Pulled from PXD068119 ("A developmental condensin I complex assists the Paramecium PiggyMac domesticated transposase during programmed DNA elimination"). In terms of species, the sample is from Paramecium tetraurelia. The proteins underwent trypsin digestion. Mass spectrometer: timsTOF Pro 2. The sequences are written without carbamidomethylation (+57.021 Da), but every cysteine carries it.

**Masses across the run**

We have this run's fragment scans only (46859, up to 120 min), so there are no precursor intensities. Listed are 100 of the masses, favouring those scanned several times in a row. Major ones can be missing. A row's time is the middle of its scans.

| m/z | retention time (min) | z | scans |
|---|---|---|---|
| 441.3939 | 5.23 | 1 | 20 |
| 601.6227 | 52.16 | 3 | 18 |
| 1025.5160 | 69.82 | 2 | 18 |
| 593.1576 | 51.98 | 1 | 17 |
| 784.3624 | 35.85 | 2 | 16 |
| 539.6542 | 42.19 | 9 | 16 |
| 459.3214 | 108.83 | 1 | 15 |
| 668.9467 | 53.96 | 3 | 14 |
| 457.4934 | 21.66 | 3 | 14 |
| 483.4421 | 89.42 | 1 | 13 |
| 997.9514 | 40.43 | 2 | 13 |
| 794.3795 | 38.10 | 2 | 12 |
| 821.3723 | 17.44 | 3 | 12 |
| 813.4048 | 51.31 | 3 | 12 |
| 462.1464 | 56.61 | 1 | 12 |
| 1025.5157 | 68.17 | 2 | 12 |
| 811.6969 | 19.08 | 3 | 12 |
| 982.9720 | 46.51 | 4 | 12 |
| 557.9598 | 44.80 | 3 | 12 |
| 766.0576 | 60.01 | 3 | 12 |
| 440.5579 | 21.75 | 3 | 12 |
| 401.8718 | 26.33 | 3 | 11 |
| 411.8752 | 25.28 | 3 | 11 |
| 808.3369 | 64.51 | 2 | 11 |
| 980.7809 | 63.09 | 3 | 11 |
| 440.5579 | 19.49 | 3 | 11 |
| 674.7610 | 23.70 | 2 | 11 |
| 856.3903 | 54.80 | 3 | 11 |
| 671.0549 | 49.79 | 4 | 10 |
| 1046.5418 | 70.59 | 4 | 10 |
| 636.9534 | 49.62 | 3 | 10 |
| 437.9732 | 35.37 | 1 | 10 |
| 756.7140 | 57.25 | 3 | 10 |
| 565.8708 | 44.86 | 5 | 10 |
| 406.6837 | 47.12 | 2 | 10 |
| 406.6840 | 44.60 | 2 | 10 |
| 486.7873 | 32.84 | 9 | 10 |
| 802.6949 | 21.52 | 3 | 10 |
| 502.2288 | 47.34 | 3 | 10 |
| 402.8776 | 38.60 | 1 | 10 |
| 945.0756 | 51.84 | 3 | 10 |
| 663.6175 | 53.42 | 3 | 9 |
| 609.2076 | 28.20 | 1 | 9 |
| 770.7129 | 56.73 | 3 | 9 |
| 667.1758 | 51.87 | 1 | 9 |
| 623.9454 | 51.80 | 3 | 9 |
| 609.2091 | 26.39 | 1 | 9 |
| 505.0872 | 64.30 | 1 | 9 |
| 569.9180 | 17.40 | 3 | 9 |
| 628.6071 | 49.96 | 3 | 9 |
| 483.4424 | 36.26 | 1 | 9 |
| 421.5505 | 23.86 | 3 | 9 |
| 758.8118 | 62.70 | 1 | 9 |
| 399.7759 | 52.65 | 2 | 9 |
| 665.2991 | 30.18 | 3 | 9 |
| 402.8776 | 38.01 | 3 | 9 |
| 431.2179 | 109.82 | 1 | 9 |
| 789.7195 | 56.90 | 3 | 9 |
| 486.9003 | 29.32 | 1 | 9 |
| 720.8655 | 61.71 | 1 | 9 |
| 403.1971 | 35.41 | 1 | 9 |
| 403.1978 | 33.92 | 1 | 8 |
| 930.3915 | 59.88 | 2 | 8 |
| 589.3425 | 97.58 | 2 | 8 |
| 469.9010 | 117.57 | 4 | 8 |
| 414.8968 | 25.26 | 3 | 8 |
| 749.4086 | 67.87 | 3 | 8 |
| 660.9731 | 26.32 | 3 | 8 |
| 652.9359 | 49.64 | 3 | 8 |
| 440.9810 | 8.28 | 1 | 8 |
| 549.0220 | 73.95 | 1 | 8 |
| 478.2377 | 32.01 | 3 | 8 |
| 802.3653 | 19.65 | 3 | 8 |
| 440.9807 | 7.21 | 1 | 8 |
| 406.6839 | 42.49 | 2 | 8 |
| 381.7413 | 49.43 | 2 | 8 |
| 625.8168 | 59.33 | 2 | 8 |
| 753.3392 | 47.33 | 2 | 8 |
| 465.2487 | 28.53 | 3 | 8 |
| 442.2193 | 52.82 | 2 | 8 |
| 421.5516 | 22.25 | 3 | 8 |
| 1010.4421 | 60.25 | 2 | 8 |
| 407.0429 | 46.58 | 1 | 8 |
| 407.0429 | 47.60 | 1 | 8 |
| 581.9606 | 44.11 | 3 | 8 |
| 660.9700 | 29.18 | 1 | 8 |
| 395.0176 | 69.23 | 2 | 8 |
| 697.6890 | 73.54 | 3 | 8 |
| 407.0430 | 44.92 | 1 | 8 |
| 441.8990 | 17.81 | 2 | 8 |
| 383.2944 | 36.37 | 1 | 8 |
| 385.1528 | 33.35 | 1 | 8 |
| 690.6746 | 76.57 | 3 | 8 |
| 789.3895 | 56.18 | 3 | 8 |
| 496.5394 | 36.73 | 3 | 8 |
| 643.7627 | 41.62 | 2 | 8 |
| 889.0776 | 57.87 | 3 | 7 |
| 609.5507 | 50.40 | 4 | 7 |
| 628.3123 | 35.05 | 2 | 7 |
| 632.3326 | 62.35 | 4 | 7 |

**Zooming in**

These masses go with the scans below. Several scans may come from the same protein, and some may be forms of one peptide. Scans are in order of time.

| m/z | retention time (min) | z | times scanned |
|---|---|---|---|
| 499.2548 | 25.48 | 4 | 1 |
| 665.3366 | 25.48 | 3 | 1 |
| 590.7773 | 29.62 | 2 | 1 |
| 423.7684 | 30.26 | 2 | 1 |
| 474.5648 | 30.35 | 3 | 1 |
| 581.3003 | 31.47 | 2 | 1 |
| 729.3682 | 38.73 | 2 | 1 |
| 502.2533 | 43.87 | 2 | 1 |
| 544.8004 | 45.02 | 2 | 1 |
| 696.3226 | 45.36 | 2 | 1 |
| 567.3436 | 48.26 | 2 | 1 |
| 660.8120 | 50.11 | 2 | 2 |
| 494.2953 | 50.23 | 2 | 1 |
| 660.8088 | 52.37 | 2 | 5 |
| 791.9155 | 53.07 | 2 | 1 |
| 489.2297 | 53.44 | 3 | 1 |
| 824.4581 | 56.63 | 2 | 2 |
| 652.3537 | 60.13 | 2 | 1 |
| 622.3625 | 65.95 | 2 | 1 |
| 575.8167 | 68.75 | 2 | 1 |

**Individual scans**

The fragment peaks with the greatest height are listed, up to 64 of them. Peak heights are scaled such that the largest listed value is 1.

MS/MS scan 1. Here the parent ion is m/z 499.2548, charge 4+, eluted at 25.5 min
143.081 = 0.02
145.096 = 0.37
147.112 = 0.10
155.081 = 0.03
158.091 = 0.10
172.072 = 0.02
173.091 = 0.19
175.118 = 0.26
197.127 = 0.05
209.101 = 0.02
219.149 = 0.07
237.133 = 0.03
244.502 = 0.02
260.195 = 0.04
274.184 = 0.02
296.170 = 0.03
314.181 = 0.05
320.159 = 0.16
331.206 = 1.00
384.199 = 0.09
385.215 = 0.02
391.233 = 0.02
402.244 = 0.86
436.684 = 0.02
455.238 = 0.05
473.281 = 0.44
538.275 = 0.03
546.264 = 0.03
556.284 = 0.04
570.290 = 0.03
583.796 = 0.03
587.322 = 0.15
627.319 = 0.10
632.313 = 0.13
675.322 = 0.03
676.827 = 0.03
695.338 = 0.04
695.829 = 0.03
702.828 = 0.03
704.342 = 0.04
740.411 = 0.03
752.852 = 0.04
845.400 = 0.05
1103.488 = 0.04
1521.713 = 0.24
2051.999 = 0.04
Proposed sequence: TAFVHALTHNGNSGNAAGVR (prob. 99%)
From: Profilin (GSPATT00026934001, A0EH19)
Fragment matches:
331.206  y3
402.244  y4
473.281  y5
145.096  a2
175.118  y1
1521.713  b15
173.091  b2
320.159  b3
587.322  y6
632.313  b12^2
627.319  b6
158.091  y1-NH3
384.199  internal-FVH
314.181  y3-NH3
455.238  internal-AFVH
752.852  b15-NH3^2
695.338  b14-H2O^2
556.284  b5
704.342  b14^2
740.411  b7
695.829  b14-NH3^2
155.081  b2-H2O
237.133  internal-VH
570.290  y6-NH3
538.275  b5-H2O
274.184  y2
385.215  y4-NH3
143.081  internal-AA
209.101  internal-HA
172.072  internal-NG

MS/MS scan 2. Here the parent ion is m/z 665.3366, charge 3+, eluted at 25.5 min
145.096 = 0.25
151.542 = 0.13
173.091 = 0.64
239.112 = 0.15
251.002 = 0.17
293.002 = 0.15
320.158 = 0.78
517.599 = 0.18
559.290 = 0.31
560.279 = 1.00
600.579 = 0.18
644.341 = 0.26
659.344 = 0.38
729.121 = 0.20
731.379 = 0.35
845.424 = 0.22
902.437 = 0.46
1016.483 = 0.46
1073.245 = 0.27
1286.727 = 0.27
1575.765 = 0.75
Proposed sequence: TAFVHALTHNGNSGNAAGVR (prob. 90%)
From: Profilin (GSPATT00026934001, A0EH19)
Fragment matches:
320.158  b3
1575.765  y16
173.091  b2
902.437  y10
1016.483  y11
731.379  y8
644.341  y7
145.096  a2
845.424  y9
239.112  internal-TH

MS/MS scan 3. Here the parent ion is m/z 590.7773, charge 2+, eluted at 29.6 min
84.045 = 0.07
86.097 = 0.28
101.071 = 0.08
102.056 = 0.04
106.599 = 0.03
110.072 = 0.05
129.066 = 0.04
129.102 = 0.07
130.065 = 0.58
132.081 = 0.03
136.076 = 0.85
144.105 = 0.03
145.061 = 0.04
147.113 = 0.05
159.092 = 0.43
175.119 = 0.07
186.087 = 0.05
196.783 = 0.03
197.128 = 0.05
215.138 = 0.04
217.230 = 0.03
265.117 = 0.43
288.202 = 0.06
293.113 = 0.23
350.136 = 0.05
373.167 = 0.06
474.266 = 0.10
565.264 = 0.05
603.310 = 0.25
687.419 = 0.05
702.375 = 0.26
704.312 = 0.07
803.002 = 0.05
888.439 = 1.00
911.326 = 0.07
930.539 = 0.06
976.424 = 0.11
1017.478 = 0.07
Proposed sequence: YEGEVEGELR (prob. 99%)
From: MORN repeat protein (GSPATT00022282001, A0E1E6)
Fragment matches:
888.439  y8
136.076  imm(Y)
265.117  a2
86.097  imm(L/I)
702.375  y6
603.310  y5
293.113  b2
474.266  y4
175.119  y1
84.045  imm(E-H2O)
1017.478  y9
288.202  y2
350.136  b3
102.056  imm(E)

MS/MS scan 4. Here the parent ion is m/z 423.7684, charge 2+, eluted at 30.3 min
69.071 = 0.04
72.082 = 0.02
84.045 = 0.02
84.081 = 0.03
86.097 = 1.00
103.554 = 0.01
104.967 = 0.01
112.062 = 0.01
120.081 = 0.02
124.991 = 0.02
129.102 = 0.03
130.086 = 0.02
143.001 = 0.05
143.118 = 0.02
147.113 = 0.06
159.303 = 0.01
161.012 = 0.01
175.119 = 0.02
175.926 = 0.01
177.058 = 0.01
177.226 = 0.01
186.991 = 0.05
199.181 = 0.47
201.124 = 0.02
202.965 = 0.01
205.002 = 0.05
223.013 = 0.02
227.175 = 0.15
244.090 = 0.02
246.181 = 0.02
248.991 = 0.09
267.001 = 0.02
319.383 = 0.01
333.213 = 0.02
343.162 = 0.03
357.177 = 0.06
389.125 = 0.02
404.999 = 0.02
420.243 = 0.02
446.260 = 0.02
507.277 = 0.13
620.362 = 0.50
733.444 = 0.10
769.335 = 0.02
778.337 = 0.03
Proposed sequence: ILLSSSVK (prob. 98%)
From: Uncharacterized protein (GSPATT00010315001, A0CTG4)
Fragment matches:
86.097  imm(L/I)
620.362  y6
199.181  a2
227.175  b2
507.277  y5
733.444  y7
147.113  y1
84.081  imm(K-NH3)
129.102  y1-H2O
246.181  y2
333.213  y3
72.082  imm(V)
420.243  y4
201.124  internal-LS
130.086  y1-NH3

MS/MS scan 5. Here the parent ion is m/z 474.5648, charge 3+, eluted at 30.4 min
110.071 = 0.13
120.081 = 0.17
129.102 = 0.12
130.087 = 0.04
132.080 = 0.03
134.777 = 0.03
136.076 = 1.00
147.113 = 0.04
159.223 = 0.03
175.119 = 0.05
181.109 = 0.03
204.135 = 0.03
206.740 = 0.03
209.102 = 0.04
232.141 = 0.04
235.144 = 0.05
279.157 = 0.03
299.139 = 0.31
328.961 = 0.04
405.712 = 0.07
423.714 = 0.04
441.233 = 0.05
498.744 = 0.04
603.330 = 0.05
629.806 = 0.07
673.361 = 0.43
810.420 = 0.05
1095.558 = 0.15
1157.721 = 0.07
Proposed sequence: YYVDAHAQELGR (prob. 99%)
From: Proteasome subunit beta (GSPATT00037149001, A0CC48)
Fragment matches:
136.076  imm(Y)
673.361  y6
299.139  a2
1095.558  y10
110.071  imm(H)
405.712  y7^2
629.806  y11^2
810.420  y7
175.119  y1
441.233  y8^2
498.744  y9^2
232.141  y2
209.102  internal-AH
181.109  internal-AH-CO

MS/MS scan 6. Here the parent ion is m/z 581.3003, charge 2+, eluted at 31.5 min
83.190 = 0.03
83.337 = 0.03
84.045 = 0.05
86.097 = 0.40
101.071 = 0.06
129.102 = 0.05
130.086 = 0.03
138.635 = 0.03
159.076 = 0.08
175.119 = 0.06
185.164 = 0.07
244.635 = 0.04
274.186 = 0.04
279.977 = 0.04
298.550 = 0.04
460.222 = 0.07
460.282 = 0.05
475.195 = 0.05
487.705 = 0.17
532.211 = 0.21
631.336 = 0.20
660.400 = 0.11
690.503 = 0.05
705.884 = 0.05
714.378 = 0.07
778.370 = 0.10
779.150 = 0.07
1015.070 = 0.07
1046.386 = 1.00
Proposed sequence: AALQM(ox)VEEVR (prob. 90%)
From: H(+)-exporting diphosphatase (GSPATT00027681001, A0BDN4)
Fragment matches:
86.097  imm(L/I)
631.336  y5
778.370  y6
714.378  y6-CH4SO
460.222  internal-ALQM(ox)
101.071  imm(Q)
175.119  y1
84.045  imm(E-H2O)
274.186  y2

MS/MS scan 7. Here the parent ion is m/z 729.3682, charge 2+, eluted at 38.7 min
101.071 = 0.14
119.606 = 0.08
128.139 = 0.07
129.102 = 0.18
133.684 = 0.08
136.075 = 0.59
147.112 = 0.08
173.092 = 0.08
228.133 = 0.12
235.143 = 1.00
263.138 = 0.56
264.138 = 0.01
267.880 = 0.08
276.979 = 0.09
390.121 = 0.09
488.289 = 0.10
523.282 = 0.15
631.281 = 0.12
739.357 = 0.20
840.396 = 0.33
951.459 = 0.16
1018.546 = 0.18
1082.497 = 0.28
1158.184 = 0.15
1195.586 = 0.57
Proposed sequence: YVLNQTSETFQK (prob. 99%)
From: Enoyl reductase (ER) domain-containing protein (GSPATT00000703001, A0CJM4)
Fragment matches:
235.143  a2
136.075  imm(Y)
1195.586  y10
263.138  b2
840.396  y7
1082.497  y9
739.357  y6
129.102  y1-H2O
523.282  y4
101.071  imm(Q)
228.133  internal-LN
147.112  y1

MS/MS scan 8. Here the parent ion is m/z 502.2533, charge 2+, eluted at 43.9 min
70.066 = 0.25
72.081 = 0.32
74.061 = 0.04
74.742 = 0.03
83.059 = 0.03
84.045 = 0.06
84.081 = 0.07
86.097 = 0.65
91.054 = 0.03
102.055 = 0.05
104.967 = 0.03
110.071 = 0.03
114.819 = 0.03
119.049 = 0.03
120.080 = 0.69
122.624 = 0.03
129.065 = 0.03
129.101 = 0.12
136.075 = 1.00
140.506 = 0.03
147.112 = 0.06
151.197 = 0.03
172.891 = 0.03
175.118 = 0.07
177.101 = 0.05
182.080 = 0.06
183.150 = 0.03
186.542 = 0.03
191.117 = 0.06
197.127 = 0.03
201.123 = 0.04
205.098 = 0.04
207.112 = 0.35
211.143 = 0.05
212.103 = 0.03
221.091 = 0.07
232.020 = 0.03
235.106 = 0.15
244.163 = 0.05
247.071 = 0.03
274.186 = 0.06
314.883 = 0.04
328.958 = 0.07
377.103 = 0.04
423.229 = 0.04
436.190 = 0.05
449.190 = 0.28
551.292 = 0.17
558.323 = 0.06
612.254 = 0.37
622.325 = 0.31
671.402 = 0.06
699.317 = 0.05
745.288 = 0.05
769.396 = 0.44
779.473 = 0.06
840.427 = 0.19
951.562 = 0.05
Proposed sequence: YAFAQTFR (prob. 99%)
From: Elongation factor G, mitochondrial (GSPATT00002413001, A0DGW7)
Fragment matches:
136.075  imm(Y)
120.080  imm(F)
769.396  y6
207.112  a2
622.325  y5
840.427  y7
551.292  y4
235.106  b2
175.118  y1
84.045  imm(Q-NH3)
423.229  y3
74.061  imm(T)

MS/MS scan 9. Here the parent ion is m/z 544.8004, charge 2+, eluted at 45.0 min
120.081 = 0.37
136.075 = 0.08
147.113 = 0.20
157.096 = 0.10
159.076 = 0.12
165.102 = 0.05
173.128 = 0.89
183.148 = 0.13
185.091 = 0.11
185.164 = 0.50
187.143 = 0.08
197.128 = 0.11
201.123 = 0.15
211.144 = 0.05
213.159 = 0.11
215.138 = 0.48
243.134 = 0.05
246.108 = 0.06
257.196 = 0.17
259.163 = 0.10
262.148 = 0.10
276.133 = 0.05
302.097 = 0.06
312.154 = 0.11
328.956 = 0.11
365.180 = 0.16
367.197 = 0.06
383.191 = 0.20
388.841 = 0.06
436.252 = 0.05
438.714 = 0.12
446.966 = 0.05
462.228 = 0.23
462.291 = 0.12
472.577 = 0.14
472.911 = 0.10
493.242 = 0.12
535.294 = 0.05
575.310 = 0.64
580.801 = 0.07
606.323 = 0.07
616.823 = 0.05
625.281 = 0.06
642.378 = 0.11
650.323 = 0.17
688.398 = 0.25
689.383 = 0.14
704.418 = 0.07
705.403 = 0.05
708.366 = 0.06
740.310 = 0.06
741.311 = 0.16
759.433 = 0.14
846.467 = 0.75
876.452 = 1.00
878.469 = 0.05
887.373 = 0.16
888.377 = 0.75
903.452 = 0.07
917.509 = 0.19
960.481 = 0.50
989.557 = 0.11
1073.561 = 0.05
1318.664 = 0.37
Proposed sequence: EISAILAESR (prob. 99%)
From: Prohibitin (GSPATT00000956001, A0CKC6)
Fragment matches:
846.467  y8
575.310  y5
215.138  a2
688.398  y6
462.228  y4
383.191  b4-H2O
759.433  y7
312.154  b3-H2O
262.148  y2
243.134  b2
Likely co-fragmented peptide: SLFDEEGYK, 2+, precursor 544.25. Ions: y1 147.113, b2 201.123, y3 367.197, y5 625.281, y6 740.310, y7 887.373

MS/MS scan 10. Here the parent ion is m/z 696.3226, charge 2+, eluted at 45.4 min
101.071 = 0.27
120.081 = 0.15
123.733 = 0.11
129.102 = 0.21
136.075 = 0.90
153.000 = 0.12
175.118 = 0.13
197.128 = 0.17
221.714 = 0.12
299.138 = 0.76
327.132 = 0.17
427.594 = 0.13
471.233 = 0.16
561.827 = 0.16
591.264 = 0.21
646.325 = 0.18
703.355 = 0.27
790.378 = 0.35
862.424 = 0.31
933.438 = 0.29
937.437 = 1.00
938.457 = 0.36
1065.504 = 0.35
Proposed sequence: YYQFSGPNPYR (prob. 99%)
From: Phospholipase B-like (GSPATT00020915001, A0DW45)
Fragment matches:
937.437  y8
136.075  imm(Y)
299.138  a2
1065.504  y9
790.378  y7
101.071  imm(Q)
703.355  y6
646.325  y5
327.132  b2
120.081  imm(F)
175.118  y1

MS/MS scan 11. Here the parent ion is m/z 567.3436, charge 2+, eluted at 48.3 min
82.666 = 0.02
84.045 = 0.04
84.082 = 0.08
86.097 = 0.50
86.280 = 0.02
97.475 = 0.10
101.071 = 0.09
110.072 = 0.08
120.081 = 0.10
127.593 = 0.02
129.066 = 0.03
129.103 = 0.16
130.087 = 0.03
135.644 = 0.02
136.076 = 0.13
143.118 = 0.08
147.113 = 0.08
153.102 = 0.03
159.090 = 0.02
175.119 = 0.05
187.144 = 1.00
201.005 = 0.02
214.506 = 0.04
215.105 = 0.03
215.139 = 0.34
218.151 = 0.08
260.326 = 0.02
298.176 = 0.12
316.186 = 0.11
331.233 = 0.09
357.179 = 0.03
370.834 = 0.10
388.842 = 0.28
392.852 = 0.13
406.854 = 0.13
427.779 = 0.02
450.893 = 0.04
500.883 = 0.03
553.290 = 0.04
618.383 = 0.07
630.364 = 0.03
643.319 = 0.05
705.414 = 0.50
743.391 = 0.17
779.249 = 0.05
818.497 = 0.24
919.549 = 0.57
Proposed sequence: TLTISSTVLAK (prob. 99%)
From: Cytochrome b (MT-CYB, P15585)
Fragment matches:
187.144  a2
919.549  y9
86.097  imm(L/I)
705.414  y7
215.139  b2
818.497  y8
129.103  y1-H2O
298.176  b3-H2O
316.186  b3
331.233  y3
84.082  imm(K-NH3)
147.113  y1
218.151  y2
618.383  y6
130.087  y1-NH3

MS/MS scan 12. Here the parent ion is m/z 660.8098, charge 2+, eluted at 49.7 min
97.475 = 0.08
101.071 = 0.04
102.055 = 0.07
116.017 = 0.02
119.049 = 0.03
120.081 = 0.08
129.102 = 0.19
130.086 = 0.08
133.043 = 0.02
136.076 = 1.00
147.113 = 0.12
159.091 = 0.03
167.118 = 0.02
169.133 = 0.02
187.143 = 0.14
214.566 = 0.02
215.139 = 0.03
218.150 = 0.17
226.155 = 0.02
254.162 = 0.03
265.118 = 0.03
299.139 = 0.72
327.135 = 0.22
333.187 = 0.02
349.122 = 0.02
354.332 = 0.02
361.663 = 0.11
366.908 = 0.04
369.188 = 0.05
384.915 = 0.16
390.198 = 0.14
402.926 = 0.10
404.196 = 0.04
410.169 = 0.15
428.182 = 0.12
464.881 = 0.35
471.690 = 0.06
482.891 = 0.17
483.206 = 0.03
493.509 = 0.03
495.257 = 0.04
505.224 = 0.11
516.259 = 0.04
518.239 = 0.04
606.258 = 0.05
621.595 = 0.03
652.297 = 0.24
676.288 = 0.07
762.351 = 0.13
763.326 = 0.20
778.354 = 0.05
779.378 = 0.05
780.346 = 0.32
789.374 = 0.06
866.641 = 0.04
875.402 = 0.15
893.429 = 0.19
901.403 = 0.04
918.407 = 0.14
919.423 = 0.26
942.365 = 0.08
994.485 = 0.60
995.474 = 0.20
Proposed sequence: YYTIQFDGDAK (prob. 99%)
From: Profilin (GSPATT00026934001, A0EH19)
Fragment matches:
136.076  imm(Y)
299.139  a2
994.485  y9
780.346  y7
652.297  y6
327.135  b2
763.326  y7-NH3
893.429  y8
129.102  y1-H2O
218.150  y2
410.169  b3-H2O
390.198  y4
187.143  internal-TI-CO
762.351  y7-H2O
428.182  b3
147.113  y1
505.224  y5
130.086  y1-NH3
120.081  imm(F)
101.071  imm(Q)
265.118  internal-YT
215.139  internal-TI

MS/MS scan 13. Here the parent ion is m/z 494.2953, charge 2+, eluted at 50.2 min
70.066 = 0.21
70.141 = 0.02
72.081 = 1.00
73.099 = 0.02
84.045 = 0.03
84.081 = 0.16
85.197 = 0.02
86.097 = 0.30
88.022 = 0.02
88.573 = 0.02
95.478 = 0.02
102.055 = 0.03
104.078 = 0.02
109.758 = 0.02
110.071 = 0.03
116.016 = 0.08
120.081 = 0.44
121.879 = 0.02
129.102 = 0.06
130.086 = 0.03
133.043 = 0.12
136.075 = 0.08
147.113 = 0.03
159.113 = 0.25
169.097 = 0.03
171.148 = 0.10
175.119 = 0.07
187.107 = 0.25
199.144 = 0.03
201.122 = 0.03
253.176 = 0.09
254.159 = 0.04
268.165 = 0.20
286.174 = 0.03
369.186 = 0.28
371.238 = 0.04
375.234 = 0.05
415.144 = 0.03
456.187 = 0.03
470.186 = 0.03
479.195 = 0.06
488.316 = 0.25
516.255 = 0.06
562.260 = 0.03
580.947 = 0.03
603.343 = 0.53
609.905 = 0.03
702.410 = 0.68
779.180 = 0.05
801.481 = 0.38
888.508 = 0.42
Proposed sequence: VSVNLTVQK (prob. 95%)
From: Tetratricopeptide repeat protein (GSPATT00034178001, A0C1N4)
Fragment matches:
72.081  imm(V)
702.410  y6
888.508  y8
801.481  y7
86.097  imm(L/I)
187.107  b2
159.113  a2
268.165  b3-H2O
84.081  imm(K-NH3)
129.102  y1-H2O
286.174  b3
169.097  b2-H2O
201.122  internal-TV
130.086  y1-NH3
84.045  imm(Q-NH3)
147.113  y1

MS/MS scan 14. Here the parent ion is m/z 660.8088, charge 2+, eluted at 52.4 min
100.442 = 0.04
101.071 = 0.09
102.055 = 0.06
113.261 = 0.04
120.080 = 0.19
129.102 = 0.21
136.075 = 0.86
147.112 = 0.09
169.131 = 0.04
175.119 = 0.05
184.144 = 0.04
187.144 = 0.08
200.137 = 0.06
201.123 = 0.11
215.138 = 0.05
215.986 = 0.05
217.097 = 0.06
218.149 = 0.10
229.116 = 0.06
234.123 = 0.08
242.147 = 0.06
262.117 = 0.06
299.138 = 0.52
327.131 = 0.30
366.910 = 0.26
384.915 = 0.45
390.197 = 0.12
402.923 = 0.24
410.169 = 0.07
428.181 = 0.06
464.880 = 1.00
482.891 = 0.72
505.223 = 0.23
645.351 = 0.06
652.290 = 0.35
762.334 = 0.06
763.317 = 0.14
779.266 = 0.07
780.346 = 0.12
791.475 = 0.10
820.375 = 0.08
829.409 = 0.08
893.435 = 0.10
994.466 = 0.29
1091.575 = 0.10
Same precursor as scan 12, but 3 min later. Recurring here: scan 12's b3, y1, y2, y4, y5, y6, y7 and y8.
Proposed sequence: YYTIQFDGDAK (prob. 99%)
From: Profilin (GSPATT00026934001, A0EH19)
Fragment matches:
136.075  imm(Y)
299.138  a2
652.290  y6
327.131  b2
505.223  y5
129.102  y1-H2O
120.080  imm(F)
763.317  y7-NH3
780.346  y7
390.197  y4
201.123  y2-NH3
893.435  y8
218.149  y2
101.071  imm(Q)
147.112  y1
187.144  internal-TI-CO
410.169  b3-H2O
428.181  b3
762.334  y7-H2O
200.137  y2-H2O
242.147  internal-IQ
215.138  internal-TI

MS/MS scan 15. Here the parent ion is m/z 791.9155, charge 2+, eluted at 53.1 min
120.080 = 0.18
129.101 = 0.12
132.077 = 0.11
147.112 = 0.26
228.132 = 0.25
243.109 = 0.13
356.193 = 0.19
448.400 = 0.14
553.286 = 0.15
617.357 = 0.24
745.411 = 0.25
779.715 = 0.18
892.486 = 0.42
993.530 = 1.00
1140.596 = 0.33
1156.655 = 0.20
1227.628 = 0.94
Proposed sequence: LNQSFTFQASNVVK (prob. 99%)
From: Uncharacterized protein (GSPATT00010315001, A0CTG4)
Fragment matches:
993.530  y9
1227.628  y11
892.486  y8
1140.596  y10
147.112  y1
745.411  y7
228.132  b2
617.357  y6
356.193  b3
120.080  imm(F)
243.109  internal-NQ
129.101  y1-H2O

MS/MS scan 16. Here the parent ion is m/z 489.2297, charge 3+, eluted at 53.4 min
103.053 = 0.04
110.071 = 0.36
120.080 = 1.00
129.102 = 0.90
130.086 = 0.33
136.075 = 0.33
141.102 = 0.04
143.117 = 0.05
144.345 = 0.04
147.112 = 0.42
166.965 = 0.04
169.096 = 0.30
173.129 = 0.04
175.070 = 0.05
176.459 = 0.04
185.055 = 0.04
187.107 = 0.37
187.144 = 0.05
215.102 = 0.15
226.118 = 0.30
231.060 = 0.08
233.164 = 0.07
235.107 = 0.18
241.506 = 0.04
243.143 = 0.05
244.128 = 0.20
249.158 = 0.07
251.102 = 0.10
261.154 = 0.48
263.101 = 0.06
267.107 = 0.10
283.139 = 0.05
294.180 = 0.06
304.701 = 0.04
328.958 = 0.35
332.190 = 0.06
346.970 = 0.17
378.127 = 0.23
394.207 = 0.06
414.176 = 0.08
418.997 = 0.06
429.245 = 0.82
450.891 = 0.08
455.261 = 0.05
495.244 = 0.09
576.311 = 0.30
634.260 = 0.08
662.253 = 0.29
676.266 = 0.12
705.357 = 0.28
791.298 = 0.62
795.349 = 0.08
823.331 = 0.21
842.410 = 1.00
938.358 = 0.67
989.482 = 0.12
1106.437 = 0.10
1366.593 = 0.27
Proposed sequence: VDDFFHEFPANK (prob. 99%)
From: Uncharacterized protein (GSPATT00010315001, A0CTG4)
Fragment matches:
842.410  y7
120.080  imm(F)
129.102  y1-H2O
429.245  y4
261.154  y2
147.112  y1
187.107  a2
110.071  imm(H)
130.086  y1-NH3
576.311  y5
169.096  internal-PA
705.357  y6
1366.593  y11
378.127  internal-DDF
244.128  y2-NH3
235.107  internal-DF-CO
215.102  b2
989.482  y8
267.107  internal-HE
495.244  y8^2
231.060  internal-DD
414.176  internal-FHE
263.101  internal-DF
332.190  y3
283.139  internal-PAN
243.143  y2-H2O
141.102  internal-PA-CO

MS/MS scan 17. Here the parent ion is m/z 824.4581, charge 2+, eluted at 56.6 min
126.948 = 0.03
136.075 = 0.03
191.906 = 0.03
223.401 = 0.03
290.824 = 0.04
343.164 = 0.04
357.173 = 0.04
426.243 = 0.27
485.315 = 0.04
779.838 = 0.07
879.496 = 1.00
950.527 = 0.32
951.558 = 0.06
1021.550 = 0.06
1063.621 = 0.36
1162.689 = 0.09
Proposed sequence: LEDGAVLAPGTVVPPGR (prob. 90%)
From: Gamma carbonic anhydrase (GSPATT00034275001, A0C1Y1)
Fragment matches:
879.496  y9
1063.621  y11
950.527  y10
426.243  y4
1162.689  y12

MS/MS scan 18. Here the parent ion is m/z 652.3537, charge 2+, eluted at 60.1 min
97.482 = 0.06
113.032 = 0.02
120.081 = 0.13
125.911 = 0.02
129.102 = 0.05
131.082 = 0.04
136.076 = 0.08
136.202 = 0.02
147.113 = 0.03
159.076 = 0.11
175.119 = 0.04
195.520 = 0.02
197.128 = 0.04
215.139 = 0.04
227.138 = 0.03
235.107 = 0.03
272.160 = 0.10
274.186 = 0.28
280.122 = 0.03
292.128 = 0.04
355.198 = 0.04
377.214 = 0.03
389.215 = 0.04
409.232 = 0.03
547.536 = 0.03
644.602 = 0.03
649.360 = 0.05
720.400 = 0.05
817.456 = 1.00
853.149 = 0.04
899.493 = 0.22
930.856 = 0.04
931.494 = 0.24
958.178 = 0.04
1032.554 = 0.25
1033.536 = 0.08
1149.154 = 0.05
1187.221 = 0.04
Proposed sequence: SALTNPAFLDVR (prob. 99%)
From: Prohibitin (GSPATT00000956001, A0CKC6)
Fragment matches:
817.456  y7
274.186  y2
1032.554  y9
931.494  y8
120.081  imm(F)
159.076  b2
272.160  b3
720.400  y6
649.360  y5
131.082  a2
215.139  internal-LT
197.128  internal-LT-H2O
175.119  y1
355.198  b4-H2O
389.215  y3
409.232  y7^2

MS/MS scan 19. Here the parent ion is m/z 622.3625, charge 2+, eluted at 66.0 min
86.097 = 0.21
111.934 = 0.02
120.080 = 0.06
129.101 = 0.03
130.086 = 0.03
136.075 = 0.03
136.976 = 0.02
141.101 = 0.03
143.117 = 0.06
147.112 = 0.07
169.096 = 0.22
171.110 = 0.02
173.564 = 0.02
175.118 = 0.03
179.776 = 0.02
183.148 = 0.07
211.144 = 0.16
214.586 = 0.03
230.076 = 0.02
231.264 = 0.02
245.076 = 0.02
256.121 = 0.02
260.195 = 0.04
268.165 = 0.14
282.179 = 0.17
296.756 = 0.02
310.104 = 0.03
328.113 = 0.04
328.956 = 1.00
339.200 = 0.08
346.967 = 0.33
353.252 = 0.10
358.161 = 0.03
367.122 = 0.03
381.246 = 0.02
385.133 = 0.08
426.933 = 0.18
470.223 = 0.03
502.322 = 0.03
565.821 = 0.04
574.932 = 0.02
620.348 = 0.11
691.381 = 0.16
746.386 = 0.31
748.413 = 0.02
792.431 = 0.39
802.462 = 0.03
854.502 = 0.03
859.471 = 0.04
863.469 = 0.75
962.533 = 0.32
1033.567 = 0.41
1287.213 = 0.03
Proposed sequence: LPAVATAANLFR (prob. 99%)
From: Proteasome subunit beta (GSPATT00037149001, A0CC48)
Fragment matches:
863.469  y8
1033.567  y10
792.431  y7
962.533  y9
169.096  internal-PA
86.097  imm(L/I)
282.179  b3
211.144  b2
691.381  y6
268.165  internal-PAV
620.348  y5
353.252  a4
339.200  internal-PAVA
183.148  a2
143.117  internal-AV-CO
120.080  imm(F)
565.821  y11^2
141.101  internal-PA-CO
175.118  y1
381.246  b4
171.110  internal-AV

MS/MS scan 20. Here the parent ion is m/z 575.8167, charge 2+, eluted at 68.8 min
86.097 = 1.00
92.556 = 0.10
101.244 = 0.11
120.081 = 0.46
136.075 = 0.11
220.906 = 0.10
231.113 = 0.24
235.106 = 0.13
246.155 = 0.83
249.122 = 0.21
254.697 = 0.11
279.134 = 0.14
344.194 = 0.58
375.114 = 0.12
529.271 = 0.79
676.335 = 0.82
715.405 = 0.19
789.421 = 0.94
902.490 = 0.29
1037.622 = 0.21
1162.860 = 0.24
Proposed sequence: FTILFPADAR (prob. 99%)
From: a variant or close relative of Uncharacterized protein (GSPATT00010315001, A0CTG4)
Fragment matches:
86.097  imm(L/I)
789.421  y7
246.155  y2
676.335  y6
529.271  y5
344.194  b3-H2O
120.081  imm(F)
231.113  b2-H2O
249.122  b2

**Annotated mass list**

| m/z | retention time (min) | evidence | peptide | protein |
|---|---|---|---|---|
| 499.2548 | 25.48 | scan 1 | TAFVHALTHNGNSGNAAGVR | Profilin (A0EH19) |
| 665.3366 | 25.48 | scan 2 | TAFVHALTHNGNSGNAAGVR | Profilin (A0EH19) |
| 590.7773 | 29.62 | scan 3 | YEGEVEGELR | MORN repeat protein (A0E1E6) |
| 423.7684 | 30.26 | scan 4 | ILLSSSVK | Uncharacterized protein (A0CTG4) |
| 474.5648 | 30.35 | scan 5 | YYVDAHAQELGR | Proteasome subunit beta (A0CC48) |
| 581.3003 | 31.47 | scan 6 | AALQM(ox)VEEVR | H(+)-exporting diphosphatase (A0BDN4) |
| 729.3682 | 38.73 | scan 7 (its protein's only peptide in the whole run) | YVLNQTSETFQK | Enoyl reductase (ER) domain-containing protein (A0CJM4) (rests on one peptide) |
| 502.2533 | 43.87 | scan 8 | YAFAQTFR | Elongation factor G, mitochondrial (A0DGW7) |
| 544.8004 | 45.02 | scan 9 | EISAILAESR | Prohibitin (A0CKC6) |
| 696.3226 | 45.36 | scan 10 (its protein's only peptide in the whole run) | YYQFSGPNPYR | Phospholipase B-like (A0DW45) (rests on one peptide) |
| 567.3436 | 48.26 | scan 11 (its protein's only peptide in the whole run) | TLTISSTVLAK | MT-CYB (rests on one peptide) |
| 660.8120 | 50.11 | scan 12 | YYTIQFDGDAK | Profilin (A0EH19) |
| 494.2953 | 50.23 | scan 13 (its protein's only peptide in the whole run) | VSVNLTVQK | Tetratricopeptide repeat protein (A0C1N4) (rests on one peptide) |
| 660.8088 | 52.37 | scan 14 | YYTIQFDGDAK | Profilin (A0EH19) |
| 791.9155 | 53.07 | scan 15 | LNQSFTFQASNVVK | Uncharacterized protein (A0CTG4) |
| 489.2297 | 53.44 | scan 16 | VDDFFHEFPANK | Uncharacterized protein (A0CTG4) |
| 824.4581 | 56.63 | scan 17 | LEDGAVLAPGTVVPPGR | Gamma carbonic anhydrase (A0C1Y1) |
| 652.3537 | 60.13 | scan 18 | SALTNPAFLDVR | Prohibitin (A0CKC6) |
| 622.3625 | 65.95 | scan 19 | LPAVATAANLFR | Proteasome subunit beta (A0CC48) |
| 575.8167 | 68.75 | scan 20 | FTILFPADAR | a variant or close relative of Uncharacterized protein (A0CTG4) |

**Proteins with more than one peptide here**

- Scans 1, 2, 12 and 14: 2 peptides of Profilin (GSPATT00026934001, A0EH19). These scans cover residues 63-82 and 88-98 of its 156 residues.
- Scans 4, 15, 16 and 20: 4 peptides of Uncharacterized protein (GSPATT00010315001, A0CTG4) or of its close relatives.
- Scans 5 and 19: 2 peptides of Proteasome subunit beta (GSPATT00037149001, A0CC48). These scans cover residues 78-101 of its 214 residues.
- Scans 9 and 18: 2 peptides of Prohibitin (GSPATT00000956001, A0CKC6). These scans cover residues 229-240 and 247-256 of its 274 residues.